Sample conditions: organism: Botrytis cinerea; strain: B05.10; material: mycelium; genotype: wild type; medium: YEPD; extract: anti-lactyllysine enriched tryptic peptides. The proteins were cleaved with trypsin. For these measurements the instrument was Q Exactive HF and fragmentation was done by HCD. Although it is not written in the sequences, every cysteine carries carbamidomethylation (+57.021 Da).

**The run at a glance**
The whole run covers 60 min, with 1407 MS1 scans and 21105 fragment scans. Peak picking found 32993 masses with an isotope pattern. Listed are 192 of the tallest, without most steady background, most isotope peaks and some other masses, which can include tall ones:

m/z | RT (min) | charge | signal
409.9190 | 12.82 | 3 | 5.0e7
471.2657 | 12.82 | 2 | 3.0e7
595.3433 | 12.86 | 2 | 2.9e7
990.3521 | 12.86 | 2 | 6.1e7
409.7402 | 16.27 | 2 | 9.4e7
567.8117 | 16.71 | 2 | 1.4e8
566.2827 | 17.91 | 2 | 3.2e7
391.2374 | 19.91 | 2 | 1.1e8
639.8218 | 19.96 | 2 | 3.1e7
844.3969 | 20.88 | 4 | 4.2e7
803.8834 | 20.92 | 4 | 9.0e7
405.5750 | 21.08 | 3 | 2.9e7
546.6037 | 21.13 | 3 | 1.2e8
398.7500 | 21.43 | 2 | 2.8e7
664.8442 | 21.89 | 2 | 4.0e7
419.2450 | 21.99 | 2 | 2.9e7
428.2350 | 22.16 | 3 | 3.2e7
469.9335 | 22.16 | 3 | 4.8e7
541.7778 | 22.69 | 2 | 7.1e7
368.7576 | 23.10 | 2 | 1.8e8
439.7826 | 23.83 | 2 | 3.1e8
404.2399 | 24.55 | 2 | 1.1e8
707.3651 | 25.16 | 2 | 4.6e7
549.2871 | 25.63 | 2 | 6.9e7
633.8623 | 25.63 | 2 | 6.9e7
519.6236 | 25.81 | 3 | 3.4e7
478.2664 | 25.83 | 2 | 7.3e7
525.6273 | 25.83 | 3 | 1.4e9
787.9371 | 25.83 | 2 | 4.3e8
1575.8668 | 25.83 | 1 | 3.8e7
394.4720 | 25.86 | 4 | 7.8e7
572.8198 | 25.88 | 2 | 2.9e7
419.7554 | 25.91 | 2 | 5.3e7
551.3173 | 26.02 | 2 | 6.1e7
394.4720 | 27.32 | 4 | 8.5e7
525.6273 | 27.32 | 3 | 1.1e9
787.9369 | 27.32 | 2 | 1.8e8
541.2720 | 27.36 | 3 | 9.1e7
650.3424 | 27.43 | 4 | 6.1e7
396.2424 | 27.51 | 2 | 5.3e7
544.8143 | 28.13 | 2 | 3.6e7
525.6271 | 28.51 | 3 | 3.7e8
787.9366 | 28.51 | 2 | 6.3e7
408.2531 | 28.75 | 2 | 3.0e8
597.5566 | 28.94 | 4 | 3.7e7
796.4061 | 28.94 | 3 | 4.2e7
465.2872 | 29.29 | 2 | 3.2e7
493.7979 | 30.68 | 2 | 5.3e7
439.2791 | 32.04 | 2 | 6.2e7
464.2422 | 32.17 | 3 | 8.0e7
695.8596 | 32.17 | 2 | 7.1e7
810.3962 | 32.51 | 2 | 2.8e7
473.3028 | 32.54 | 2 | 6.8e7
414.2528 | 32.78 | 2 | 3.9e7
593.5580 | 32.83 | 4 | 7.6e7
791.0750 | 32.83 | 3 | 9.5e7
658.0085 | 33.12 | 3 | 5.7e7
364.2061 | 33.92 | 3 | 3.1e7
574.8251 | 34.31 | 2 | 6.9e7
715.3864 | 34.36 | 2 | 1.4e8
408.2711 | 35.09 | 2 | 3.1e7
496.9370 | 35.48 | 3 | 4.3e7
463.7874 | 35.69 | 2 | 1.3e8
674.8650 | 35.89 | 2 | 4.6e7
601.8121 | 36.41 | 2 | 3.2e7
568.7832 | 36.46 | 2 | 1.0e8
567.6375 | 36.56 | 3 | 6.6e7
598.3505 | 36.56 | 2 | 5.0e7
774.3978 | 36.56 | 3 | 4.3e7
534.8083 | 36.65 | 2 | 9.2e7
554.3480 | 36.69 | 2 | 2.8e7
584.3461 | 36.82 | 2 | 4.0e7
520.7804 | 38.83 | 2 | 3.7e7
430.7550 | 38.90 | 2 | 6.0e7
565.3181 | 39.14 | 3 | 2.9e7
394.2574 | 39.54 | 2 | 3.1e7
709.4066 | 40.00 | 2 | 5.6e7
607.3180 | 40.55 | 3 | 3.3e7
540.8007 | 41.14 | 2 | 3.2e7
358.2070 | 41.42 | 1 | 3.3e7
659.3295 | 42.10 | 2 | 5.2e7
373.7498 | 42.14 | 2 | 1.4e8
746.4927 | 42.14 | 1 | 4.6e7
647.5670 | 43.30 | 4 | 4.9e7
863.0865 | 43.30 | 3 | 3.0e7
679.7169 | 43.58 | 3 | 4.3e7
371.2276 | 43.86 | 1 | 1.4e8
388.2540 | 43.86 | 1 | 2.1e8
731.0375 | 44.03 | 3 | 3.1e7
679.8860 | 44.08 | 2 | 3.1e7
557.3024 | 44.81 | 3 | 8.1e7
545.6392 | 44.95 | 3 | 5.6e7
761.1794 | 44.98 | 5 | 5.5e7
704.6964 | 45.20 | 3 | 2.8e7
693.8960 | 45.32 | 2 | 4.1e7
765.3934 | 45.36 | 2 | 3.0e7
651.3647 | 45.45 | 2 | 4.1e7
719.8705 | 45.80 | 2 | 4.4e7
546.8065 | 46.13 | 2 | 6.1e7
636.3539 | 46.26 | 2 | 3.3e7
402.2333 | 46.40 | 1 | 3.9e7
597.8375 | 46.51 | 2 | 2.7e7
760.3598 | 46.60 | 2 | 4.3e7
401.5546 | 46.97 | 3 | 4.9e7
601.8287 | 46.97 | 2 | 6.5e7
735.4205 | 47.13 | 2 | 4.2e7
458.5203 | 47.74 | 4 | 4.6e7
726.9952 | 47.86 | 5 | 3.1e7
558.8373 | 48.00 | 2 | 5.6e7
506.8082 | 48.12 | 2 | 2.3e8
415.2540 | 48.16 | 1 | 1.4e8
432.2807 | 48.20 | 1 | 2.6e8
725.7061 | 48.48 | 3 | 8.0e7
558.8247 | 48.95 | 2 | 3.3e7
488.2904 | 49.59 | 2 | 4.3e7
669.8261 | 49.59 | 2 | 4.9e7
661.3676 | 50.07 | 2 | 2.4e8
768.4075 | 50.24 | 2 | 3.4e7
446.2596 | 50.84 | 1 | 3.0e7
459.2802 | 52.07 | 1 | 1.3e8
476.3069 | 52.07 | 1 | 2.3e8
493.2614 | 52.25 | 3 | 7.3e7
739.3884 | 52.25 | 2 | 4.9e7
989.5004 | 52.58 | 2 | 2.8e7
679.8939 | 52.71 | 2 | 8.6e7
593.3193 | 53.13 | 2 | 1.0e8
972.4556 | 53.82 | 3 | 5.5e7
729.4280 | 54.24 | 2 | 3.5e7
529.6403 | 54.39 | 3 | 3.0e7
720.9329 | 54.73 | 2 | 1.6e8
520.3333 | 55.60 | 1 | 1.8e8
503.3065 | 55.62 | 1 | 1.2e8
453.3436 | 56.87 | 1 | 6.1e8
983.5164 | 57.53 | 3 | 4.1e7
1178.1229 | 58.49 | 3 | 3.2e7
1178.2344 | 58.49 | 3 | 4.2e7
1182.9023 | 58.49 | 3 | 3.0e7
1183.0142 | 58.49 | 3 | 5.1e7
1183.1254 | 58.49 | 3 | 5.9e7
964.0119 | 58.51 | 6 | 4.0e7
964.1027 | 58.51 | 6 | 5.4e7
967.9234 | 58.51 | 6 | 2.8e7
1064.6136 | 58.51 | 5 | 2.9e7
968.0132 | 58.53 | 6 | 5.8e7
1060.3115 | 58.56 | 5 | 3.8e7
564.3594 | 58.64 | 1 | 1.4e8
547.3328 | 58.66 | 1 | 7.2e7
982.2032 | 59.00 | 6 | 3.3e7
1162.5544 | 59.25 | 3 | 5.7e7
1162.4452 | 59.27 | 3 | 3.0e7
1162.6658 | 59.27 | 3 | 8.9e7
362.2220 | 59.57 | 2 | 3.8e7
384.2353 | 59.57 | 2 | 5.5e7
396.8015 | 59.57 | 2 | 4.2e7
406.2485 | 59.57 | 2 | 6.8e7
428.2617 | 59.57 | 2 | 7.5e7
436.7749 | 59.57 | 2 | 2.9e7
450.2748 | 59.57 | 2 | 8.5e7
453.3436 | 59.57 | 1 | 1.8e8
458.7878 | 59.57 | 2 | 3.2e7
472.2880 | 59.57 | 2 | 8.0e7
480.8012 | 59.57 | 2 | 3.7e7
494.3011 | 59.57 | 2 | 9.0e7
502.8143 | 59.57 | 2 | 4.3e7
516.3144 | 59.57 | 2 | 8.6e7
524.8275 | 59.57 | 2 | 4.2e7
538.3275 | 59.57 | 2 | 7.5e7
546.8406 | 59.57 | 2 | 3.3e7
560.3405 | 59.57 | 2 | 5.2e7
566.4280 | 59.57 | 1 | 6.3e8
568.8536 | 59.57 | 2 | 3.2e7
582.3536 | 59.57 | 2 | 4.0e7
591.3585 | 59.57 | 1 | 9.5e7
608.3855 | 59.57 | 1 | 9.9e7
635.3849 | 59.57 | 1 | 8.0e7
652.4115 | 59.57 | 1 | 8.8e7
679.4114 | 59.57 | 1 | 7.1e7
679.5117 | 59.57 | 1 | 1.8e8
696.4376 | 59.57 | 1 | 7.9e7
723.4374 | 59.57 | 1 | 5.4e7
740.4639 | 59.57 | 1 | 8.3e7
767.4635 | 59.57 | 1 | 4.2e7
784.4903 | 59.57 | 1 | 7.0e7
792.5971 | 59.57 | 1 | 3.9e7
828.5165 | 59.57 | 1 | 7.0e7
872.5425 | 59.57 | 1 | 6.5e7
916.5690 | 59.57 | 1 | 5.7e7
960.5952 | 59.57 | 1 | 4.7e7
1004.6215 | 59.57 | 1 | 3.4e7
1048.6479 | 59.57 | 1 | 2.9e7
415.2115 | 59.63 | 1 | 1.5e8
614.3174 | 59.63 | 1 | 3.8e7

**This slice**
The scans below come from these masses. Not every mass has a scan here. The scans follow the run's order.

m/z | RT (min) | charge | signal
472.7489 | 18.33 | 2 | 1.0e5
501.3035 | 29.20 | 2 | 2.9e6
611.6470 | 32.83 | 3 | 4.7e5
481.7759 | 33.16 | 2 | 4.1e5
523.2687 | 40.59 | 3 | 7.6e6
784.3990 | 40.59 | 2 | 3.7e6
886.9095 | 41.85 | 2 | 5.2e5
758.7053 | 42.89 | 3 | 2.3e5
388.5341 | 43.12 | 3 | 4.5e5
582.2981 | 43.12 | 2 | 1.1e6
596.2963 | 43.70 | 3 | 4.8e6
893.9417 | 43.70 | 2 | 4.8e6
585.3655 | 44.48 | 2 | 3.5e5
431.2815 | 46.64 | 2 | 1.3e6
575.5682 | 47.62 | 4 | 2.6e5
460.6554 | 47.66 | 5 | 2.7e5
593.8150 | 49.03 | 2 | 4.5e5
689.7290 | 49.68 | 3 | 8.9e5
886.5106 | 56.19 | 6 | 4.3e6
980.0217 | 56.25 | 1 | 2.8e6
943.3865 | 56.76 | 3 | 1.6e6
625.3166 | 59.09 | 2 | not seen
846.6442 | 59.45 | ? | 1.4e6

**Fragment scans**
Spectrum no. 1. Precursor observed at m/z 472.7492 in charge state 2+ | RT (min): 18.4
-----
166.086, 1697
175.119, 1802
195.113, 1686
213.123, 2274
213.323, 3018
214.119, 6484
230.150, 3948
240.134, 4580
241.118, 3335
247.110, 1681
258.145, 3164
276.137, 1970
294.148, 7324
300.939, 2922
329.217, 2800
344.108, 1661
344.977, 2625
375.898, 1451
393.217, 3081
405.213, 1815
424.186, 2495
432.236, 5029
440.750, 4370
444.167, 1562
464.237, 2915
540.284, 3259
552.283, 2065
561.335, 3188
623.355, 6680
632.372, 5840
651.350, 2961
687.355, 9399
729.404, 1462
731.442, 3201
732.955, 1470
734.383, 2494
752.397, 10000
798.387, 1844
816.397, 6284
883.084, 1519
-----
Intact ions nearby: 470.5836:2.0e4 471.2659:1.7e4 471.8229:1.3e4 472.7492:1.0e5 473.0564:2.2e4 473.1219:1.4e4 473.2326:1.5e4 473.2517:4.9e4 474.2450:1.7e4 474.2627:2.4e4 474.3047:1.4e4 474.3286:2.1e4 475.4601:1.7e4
Matched peaks: 230.150 is a2; 240.134 is b2-H2O; 241.118 is b2-NH3; 247.110 is int(VM[+15.9949]); 258.145 is b2; 276.137 is y2-H2O; 294.148 is y2; 329.217 is y3-CH4SO; 393.217 is y3; 405.213 is b3; 424.186 is int(EFF); 440.750 is parent-CH4SO^2+; 464.237 is parent-NH3^2+; 540.284 is y4; 552.283 is b4; 623.355 is a5; 651.350 is b5; 687.355 is y5; 734.383 is b6-CH4SO; 752.397 is y6-CH4SO; 798.387 is b6; 816.397 is y6
Top candidate: KEFFVM[+15.9949]K - 0.99

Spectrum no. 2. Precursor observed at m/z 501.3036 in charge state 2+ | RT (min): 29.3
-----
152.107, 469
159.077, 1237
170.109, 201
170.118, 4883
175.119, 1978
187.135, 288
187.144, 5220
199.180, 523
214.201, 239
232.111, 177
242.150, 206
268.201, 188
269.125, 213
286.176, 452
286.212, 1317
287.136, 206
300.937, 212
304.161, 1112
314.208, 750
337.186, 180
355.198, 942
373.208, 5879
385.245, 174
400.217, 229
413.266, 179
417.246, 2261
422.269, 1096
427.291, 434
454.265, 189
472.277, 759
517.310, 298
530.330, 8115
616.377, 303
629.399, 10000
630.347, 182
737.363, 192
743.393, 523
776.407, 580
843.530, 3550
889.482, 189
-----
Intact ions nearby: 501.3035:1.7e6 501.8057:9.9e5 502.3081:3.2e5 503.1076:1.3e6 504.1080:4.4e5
Matched peaks: 159.077 is b2; 175.119 is y1; 286.176 is int(AK[+86.0368]); 286.212 is int(K[+86.0368]V-CO); 287.136 is y2-NH3; 304.161 is y2; 314.208 is int(K[+86.0368]V); 355.198 is b3-H2O; 373.208 is b3; 385.245 is int(AK[+86.0368]V); 400.217 is y3-NH3; 413.266 is y6-H2O^2+; 417.246 is y3; 422.269 is y6^2+; 427.291 is int(K[+86.0368]VI); 454.265 is b4-H2O; 472.277 is b4; 530.330 is y4; 629.399 is y5; 843.530 is y6
Top candidate: SAK[+86.0368]VIIER - 0.90

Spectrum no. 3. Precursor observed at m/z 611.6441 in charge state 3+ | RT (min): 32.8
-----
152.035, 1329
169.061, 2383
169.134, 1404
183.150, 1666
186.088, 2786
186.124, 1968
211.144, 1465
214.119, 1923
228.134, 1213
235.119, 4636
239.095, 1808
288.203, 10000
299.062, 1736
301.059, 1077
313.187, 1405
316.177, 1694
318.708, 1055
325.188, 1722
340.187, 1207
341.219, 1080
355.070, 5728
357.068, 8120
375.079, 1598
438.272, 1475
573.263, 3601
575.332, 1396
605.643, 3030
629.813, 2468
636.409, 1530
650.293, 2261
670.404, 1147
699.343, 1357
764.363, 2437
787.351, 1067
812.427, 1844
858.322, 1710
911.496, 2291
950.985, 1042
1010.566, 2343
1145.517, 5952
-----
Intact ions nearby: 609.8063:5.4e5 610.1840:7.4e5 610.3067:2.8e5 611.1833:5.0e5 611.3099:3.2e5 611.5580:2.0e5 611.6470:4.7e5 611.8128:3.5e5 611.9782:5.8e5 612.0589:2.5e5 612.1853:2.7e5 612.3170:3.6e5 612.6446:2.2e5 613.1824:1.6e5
Matched peaks: 183.150 is int(IP-CO); 211.144 is int(IP); 228.134 is int(VQ); 235.119 is b2; 288.203 is y2; 316.177 is b3-H2O; 325.188 is int(PVQ); 341.219 is int(VQI); 438.272 is int(PVQI); 573.263 is y10^2+; 575.332 is b5; 605.643 is parent-H2O^3+; 650.293 is y5; 670.404 is b6-H2O; 764.363 is b14-H2O^2+; 787.351 is y6; 1145.517 is y10
Top candidate: HPVQIIPGGFHCSDLR - 0.90

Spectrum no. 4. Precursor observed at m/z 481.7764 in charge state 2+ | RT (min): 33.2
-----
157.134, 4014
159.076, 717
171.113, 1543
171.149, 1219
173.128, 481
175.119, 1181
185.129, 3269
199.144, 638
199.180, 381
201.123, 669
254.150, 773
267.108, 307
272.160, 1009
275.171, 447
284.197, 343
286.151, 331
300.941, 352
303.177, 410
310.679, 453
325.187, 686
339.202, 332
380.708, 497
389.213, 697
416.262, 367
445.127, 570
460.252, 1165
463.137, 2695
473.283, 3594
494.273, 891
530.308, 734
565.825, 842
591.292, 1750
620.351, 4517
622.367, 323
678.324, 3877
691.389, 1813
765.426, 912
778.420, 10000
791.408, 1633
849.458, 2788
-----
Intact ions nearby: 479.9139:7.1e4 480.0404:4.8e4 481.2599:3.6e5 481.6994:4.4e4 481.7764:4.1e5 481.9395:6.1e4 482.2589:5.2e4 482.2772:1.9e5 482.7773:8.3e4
Matched peaks: 157.134 is a2; 159.076 is int(AS); 171.113 is int(GL); 175.119 is y1; 185.129 is b2; 254.150 is b3-H2O; 272.160 is b3; 286.151 is y2-NH3; 303.177 is y2; 310.679 is y5^2+; 325.187 is b4-H2O; 380.708 is y7-H2O^2+; 416.262 is y3; 473.283 is y4; 620.351 is y5; 691.389 is y6; 778.420 is y7; 849.458 is y8
Top candidate: LASAFGLQR - 0.99

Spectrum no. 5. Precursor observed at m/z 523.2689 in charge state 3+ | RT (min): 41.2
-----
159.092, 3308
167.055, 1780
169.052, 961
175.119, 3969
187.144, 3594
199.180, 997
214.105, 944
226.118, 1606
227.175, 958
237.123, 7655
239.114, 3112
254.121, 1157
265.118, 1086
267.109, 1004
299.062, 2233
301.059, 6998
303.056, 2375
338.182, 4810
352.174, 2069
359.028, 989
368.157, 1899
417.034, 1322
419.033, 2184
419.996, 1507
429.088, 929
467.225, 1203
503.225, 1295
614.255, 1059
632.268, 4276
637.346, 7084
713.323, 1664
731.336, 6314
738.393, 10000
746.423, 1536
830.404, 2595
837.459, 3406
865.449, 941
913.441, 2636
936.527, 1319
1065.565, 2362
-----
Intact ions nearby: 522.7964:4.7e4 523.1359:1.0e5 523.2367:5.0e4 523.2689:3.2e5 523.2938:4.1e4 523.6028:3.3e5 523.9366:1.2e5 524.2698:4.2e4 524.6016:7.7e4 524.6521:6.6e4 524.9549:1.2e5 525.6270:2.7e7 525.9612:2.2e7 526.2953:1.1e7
Matched peaks: 159.092 is W immonium; 175.119 is y1; 237.123 is a2; 239.114 is int(TH); 254.121 is y3-NH3^2+; 265.118 is b2; 267.109 is int(HE); 338.182 is y2; 368.157 is int(THE); 467.225 is int(THEV); 503.225 is b4; 614.255 is b5-H2O; 632.268 is b5; 637.346 is y4; 713.323 is b6-H2O; 731.336 is b6; 738.393 is y5; 830.404 is b7; 837.459 is y6; 913.441 is b8-H2O; 936.527 is y7; 1065.565 is y8
Top candidate: TYTHEVVTLWYR - 0.99

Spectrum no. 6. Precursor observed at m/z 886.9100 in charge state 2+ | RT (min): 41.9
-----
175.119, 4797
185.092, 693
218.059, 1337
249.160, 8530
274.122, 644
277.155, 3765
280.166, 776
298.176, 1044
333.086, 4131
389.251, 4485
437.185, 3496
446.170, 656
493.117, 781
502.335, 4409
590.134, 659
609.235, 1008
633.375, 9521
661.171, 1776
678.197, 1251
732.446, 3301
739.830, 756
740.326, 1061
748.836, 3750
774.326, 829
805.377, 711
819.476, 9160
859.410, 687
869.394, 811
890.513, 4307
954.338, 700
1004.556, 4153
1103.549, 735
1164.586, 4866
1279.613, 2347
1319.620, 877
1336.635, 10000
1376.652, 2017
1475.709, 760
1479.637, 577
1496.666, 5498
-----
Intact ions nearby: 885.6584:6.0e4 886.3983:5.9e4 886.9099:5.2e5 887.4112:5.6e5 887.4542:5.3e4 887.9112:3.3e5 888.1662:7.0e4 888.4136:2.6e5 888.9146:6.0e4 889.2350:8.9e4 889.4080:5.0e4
Matched peaks: 175.119 is y1; 218.059 is int(CG); 249.160 is a2; 274.122 is int(LC); 277.155 is b2; 333.086 is int(CGD); 389.251 is y2; 437.185 is b3; 446.170 is int(LCGD); 493.117 is int(CGDC); 502.335 is y3; 609.235 is b5; 633.375 is y4; 732.446 is y5; 739.830 is y12-H2O^2+; 740.326 is y12-NH3^2+; 748.836 is y12^2+; 805.377 is y13^2+; 819.476 is y6; 890.513 is y7; 954.338 is b8; 1004.556 is y8; 1164.586 is y9; 1279.613 is y10; 1319.620 is y11-NH3; 1336.635 is y11; 1479.637 is y12-NH3; 1496.666 is y12
Top candidate: YLCGDCNASVMLK[+86.0368]R - 0.90

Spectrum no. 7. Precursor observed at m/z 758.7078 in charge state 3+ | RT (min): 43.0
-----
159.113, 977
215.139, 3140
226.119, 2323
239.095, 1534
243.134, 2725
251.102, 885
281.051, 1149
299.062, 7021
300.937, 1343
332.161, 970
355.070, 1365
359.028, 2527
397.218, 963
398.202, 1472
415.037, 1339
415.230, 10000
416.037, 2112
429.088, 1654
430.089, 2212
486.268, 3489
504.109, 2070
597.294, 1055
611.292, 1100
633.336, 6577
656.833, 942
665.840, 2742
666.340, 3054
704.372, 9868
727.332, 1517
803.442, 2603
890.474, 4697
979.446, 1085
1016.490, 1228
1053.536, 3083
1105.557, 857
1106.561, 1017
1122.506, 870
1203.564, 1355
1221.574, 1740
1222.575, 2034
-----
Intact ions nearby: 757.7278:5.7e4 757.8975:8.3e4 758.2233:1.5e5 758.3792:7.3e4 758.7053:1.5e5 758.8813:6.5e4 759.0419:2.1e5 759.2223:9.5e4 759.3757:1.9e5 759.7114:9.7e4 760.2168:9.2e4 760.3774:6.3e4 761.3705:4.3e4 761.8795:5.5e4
Matched peaks: 215.139 is a2; 243.134 is b2; 251.102 is int(YS); 397.218 is y4-H2O; 398.202 is y4-NH3; 415.230 is y4; 486.268 is y5; 611.292 is b11^2+; 633.336 is y6; 704.372 is y7; 727.332 is b13-H2O^2+; 803.442 is y8; 890.474 is y9; 1016.490 is y19^2+; 1053.536 is y10; 1122.506 is b10; 1203.564 is b11-H2O; 1221.574 is b11; 1222.575 is b11 13C
Top candidate: LEGPDGHK[+86.0368]DSVYSVAFAPNGK - 0.40

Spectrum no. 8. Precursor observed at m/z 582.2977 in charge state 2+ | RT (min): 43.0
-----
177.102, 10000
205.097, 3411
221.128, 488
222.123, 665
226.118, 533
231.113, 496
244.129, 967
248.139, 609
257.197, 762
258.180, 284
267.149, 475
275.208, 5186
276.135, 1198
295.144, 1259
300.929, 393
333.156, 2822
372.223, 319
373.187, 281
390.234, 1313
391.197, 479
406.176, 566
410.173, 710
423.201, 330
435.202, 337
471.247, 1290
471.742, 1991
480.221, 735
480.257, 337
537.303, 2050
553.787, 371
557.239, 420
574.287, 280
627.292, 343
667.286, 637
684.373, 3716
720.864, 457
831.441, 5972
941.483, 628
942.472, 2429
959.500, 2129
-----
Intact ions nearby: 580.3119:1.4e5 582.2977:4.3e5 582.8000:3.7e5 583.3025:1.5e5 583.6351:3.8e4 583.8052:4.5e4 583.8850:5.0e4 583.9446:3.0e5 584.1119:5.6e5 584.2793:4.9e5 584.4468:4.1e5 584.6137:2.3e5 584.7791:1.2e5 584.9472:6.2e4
Matched peaks: 177.102 is a2; 205.097 is b2; 244.129 is int(DK); 248.139 is int(FQ-CO); 257.197 is y2-H2O; 258.180 is y2-NH3; 267.149 is int(FF-CO); 275.208 is y2; 276.135 is int(FQ); 295.144 is int(FF); 333.156 is b3; 372.223 is y3-H2O; 390.234 is y3; 391.197 is int(FDK); 410.173 is int(FFD); 423.201 is int(FQF); 471.247 is y7-H2O^2+; 471.742 is y7-NH3^2+; 480.221 is b4; 480.257 is y7^2+; 537.303 is y4; 553.787 is y8^2+; 557.239 is int(FFFD); 627.292 is b5; 684.373 is y5; 831.441 is y6; 941.483 is y7-H2O; 942.472 is y7-NH3; 959.500 is y7
Top candidate: GFQFFFDKK - 0.99

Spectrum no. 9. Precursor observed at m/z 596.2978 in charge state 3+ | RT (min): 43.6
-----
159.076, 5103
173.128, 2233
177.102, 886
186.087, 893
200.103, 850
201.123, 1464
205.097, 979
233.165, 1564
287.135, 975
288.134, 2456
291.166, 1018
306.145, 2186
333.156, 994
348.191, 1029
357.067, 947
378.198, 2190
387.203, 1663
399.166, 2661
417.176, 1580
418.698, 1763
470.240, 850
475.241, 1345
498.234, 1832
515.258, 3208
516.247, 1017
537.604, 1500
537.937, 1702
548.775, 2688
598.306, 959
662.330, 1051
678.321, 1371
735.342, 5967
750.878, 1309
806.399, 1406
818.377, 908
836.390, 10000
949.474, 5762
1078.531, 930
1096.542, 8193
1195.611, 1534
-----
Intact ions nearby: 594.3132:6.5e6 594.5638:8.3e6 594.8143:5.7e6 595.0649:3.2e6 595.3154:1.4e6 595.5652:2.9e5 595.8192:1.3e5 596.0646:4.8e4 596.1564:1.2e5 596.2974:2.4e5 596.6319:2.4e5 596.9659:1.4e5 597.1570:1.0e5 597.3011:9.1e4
Matched peaks: 159.076 is b2; 173.128 is int(TV-CO); 177.102 is int(GF-CO); 186.087 is int(QG); 200.103 is int(AQ); 201.123 is int(TV); 205.097 is int(GF); 287.135 is b3; 288.134 is int(GFT-H2O); 291.166 is y3; 306.145 is int(GFT); 333.156 is int(QGF); 348.191 is int(FTV); 378.198 is y4; 418.698 is y8^2+; 475.241 is y9^2+; 498.234 is y5-NH3; 515.258 is y5; 548.775 is y10^2+; 598.306 is y11^2+; 678.321 is y6; 735.342 is y7; 750.878 is y14^2+; 806.399 is y15-NH3^2+; 818.377 is y8-H2O; 836.390 is y8; 949.474 is y9; 1078.531 is y10-H2O; 1096.542 is y10; 1195.611 is y11
Top candidate: SAQGFTVFLTGYHSSGK - 0.99

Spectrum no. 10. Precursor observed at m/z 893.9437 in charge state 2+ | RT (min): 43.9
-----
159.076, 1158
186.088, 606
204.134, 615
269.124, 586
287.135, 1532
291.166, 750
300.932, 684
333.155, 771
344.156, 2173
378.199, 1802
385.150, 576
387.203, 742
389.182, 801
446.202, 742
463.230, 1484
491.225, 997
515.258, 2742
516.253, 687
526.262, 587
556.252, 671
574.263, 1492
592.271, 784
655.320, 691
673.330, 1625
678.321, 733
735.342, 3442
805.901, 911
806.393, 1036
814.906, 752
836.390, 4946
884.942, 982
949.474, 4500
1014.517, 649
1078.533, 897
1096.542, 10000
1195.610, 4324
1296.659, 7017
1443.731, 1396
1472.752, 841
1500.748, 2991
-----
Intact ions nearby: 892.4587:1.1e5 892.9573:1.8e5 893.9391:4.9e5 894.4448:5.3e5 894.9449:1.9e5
The same neutral mass as scan 9, at another charge and at about the same time. Recurring here: scan 9's y4, y5, y6, y7, y8, y9, y10 and y11.
Matched peaks: 159.076 is b2; 186.088 is int(QG); 204.134 is y2; 269.124 is b3-H2O; 287.135 is b3; 291.166 is y3; 333.155 is int(QGF); 344.156 is b4; 378.199 is y4; 463.230 is a5; 491.225 is b5; 515.258 is y5; 574.263 is b6-H2O; 592.271 is b6; 673.330 is b7-H2O; 678.321 is y6; 735.342 is y7; 805.901 is y15-H2O^2+; 806.393 is y15-NH3^2+; 814.906 is y15^2+; 836.390 is y8; 884.942 is parent-H2O^2+; 949.474 is y9; 1078.533 is y10-H2O; 1096.542 is y10; 1195.610 is y11; 1296.659 is y12; 1443.731 is y13; 1500.748 is y14
Top candidate: SAQGFTVFLTGYHSSGK - 0.99

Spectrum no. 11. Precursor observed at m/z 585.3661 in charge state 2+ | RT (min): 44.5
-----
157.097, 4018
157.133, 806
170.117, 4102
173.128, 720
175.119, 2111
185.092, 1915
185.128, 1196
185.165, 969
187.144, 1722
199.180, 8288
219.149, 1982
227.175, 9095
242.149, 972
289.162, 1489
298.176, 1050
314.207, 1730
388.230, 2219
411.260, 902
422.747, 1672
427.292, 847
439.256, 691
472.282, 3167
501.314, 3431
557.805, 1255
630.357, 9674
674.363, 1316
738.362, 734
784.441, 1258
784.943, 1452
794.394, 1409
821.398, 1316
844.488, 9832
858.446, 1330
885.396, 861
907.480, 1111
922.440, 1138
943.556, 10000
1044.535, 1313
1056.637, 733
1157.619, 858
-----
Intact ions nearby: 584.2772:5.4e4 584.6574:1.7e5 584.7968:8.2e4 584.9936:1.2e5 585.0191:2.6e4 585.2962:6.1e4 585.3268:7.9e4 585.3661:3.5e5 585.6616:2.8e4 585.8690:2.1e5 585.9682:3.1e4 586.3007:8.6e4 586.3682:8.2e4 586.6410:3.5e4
Matched peaks: 175.119 is y1; 199.180 is a2; 227.175 is b2; 289.162 is y2; 314.207 is int(VK[+86.0368]); 388.230 is y3; 422.747 is y6^2+; 427.292 is int(LVK[+86.0368]); 472.282 is y7^2+; 501.314 is y4; 630.357 is y5; 844.488 is y6; 943.556 is y7; 1056.637 is y8
Top candidate: LLVK[+86.0368]EIVNR - 0.90

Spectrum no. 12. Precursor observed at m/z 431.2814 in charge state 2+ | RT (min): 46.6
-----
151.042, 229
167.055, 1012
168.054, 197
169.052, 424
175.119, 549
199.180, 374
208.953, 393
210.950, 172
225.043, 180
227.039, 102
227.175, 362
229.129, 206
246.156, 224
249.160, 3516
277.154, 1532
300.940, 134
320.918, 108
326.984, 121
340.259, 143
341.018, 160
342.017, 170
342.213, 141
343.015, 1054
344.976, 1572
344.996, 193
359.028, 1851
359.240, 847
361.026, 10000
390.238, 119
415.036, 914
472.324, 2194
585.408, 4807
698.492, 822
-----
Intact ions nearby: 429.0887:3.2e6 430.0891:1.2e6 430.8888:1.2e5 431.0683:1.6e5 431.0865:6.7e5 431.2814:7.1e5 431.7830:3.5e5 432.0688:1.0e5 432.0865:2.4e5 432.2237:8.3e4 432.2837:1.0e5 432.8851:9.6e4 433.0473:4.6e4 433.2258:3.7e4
Matched peaks: 175.119 is y1; 199.180 is int(LI-CO); 227.175 is int(LI); 229.129 is y2-NH3; 246.156 is y2; 249.160 is a2; 277.154 is b2; 340.259 is int(LIL); 342.213 is y3-NH3; 359.240 is y3; 390.238 is b3; 472.324 is y4; 585.408 is y5; 698.492 is y6
Top candidate: YLILLAR - 0.30 or YILLLAR - 0.30 or YLLLLAR - 0.30

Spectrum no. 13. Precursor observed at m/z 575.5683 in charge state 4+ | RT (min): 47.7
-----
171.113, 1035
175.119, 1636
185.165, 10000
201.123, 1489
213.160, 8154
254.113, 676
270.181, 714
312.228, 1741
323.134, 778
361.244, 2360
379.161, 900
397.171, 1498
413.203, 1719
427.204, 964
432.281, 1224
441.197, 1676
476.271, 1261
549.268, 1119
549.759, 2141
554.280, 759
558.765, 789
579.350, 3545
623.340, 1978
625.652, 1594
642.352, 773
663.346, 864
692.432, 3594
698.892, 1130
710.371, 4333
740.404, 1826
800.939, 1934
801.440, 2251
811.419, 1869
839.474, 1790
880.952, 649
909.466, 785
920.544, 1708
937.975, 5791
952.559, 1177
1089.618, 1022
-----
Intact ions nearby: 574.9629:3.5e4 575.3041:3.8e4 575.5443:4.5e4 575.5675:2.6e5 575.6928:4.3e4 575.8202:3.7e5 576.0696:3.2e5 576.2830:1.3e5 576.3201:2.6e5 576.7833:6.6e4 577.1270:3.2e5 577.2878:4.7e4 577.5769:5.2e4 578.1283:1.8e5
Matched peaks: 171.113 is int(IG); 175.119 is y1; 185.165 is a2; 201.123 is int(SL); 213.160 is b2; 270.181 is int(VIG); 312.228 is b3; 427.204 is y3; 625.652 is y17^3+; 642.352 is y11^2+; 663.346 is y18^3+; 698.892 is y12^2+; 740.404 is y6; 800.939 is y14^2+; 801.440 is y14^2+ 13C; 839.474 is y7; 880.952 is y15^2+; 909.466 is y16^2+; 937.975 is y17^2+; 952.559 is y8; 1089.618 is y9
Top candidate: VLVIGGCGFLGHHIVSLLHDR - 0.99

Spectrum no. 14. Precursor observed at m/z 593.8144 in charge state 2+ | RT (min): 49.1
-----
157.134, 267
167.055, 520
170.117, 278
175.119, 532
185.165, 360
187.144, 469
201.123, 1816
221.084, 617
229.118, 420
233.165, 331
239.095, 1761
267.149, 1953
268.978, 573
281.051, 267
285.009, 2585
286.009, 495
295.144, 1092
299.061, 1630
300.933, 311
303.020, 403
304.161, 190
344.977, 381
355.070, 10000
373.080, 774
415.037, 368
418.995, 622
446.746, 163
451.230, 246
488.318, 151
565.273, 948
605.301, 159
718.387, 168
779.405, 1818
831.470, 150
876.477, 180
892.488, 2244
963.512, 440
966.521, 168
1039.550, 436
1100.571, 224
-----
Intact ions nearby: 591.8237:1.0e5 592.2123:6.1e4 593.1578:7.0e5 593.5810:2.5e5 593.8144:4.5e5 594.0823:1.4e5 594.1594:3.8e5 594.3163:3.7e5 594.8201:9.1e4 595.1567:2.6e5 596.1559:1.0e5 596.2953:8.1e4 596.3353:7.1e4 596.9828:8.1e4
Matched peaks: 175.119 is y1; 267.149 is a2; 295.144 is b2; 304.161 is y2; 446.746 is y6^2+; 451.230 is y3; 565.273 is y4; 718.387 is b5-H2O; 779.405 is y5; 892.488 is y6; 1039.550 is y7
Top candidate: FFIK[+86.0368]NFER - 0.90

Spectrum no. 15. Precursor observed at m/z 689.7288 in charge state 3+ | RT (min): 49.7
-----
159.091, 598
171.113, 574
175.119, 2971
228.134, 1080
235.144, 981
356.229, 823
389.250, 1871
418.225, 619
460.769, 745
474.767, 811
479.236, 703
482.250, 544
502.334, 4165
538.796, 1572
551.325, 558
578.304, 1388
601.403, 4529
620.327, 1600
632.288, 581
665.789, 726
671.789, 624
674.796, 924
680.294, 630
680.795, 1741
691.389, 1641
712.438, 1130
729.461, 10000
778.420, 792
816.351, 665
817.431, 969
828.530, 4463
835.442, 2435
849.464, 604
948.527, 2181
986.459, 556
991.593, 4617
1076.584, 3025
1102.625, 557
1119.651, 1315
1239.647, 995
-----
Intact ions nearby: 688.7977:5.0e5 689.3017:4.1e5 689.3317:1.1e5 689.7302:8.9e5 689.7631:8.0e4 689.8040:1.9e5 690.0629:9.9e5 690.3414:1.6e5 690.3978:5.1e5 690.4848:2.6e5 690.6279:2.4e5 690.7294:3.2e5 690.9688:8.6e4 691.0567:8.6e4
Matched peaks: 171.113 is int(GL); 175.119 is y1; 228.134 is b2; 389.250 is y2; 418.225 is b8^2+; 474.767 is b9^2+; 479.236 is b4; 502.334 is y3; 538.796 is b10^2+; 578.304 is b5; 601.403 is y4; 620.327 is b11^2+; 691.389 is b6; 712.438 is y5-NH3; 729.461 is y5; 778.420 is b7; 817.431 is b8-H2O; 828.530 is y6; 835.442 is b8; 948.527 is b9; 991.593 is y7; 1076.584 is b10; 1102.625 is y8-NH3; 1119.651 is y8; 1239.647 is b11
Top candidate: VQHNVLSGLQYVQVIK[+86.0368]R - 0.90

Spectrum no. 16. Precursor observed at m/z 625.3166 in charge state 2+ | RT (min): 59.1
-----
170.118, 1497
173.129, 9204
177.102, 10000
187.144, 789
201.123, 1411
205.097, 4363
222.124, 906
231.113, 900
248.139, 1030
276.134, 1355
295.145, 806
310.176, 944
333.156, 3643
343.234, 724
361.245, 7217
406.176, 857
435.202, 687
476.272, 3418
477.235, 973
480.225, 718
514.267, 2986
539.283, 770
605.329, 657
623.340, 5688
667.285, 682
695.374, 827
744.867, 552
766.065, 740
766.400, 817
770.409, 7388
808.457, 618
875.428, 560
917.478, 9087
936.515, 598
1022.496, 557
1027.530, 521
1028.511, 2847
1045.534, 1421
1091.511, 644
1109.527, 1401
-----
Relative to scan 8, the neutral mass is about 86.04 Da heavier. Recurring here: scan 8's b2, b3 and b4. Shifted by that mass: that scan's y2 to 361.245, y3 to 476.272, y4 to 623.340, y5 to 770.409, y6 to 917.478.
Matched peaks: 177.102 is a2; 205.097 is b2; 248.139 is int(FQ-CO); 276.134 is int(FQ); 295.145 is int(FF); 333.156 is b3; 343.234 is y2-H2O; 361.245 is y2; 476.272 is y3; 477.235 is int(FDK[+86.0368]); 480.225 is b4; 514.267 is y7-H2O^2+; 605.329 is y4-H2O; 623.340 is y4; 770.409 is y5; 917.478 is y6; 1027.530 is y7-H2O; 1028.511 is y7-NH3; 1045.534 is y7
Top candidate: GFQFFFDK[+86.0368]K - 0.90

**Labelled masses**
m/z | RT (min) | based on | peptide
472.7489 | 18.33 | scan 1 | KEFFVM[+15.9949]K
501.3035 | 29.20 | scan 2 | SAK[+86.0368]VIIER
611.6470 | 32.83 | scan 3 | HPVQIIPGGFHCSDLR
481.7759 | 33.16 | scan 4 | LASAFGLQR
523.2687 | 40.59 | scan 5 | TYTHEVVTLWYR
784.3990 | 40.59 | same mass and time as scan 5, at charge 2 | TYTHEVVTLWYR
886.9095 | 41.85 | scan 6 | YLCGDCNASVMLK[+86.0368]R
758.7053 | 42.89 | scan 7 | LEGPDGHK[+86.0368]DSVYSVAFAPNGK (only a guess)
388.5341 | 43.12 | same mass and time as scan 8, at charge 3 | GFQFFFDKK
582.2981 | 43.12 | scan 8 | GFQFFFDKK
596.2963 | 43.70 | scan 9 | SAQGFTVFLTGYHSSGK
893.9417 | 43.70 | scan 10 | SAQGFTVFLTGYHSSGK
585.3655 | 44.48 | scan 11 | LLVK[+86.0368]EIVNR
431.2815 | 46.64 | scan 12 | YLILLAR (I or L uncertain)
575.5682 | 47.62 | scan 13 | VLVIGGCGFLGHHIVSLLHDR
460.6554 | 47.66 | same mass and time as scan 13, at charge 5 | VLVIGGCGFLGHHIVSLLHDR
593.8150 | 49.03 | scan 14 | FFIK[+86.0368]NFER
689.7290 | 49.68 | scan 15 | VQHNVLSGLQYVQVIK[+86.0368]R
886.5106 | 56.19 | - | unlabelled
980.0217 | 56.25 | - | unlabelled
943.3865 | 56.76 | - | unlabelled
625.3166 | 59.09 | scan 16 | GFQFFFDK[+86.0368]K
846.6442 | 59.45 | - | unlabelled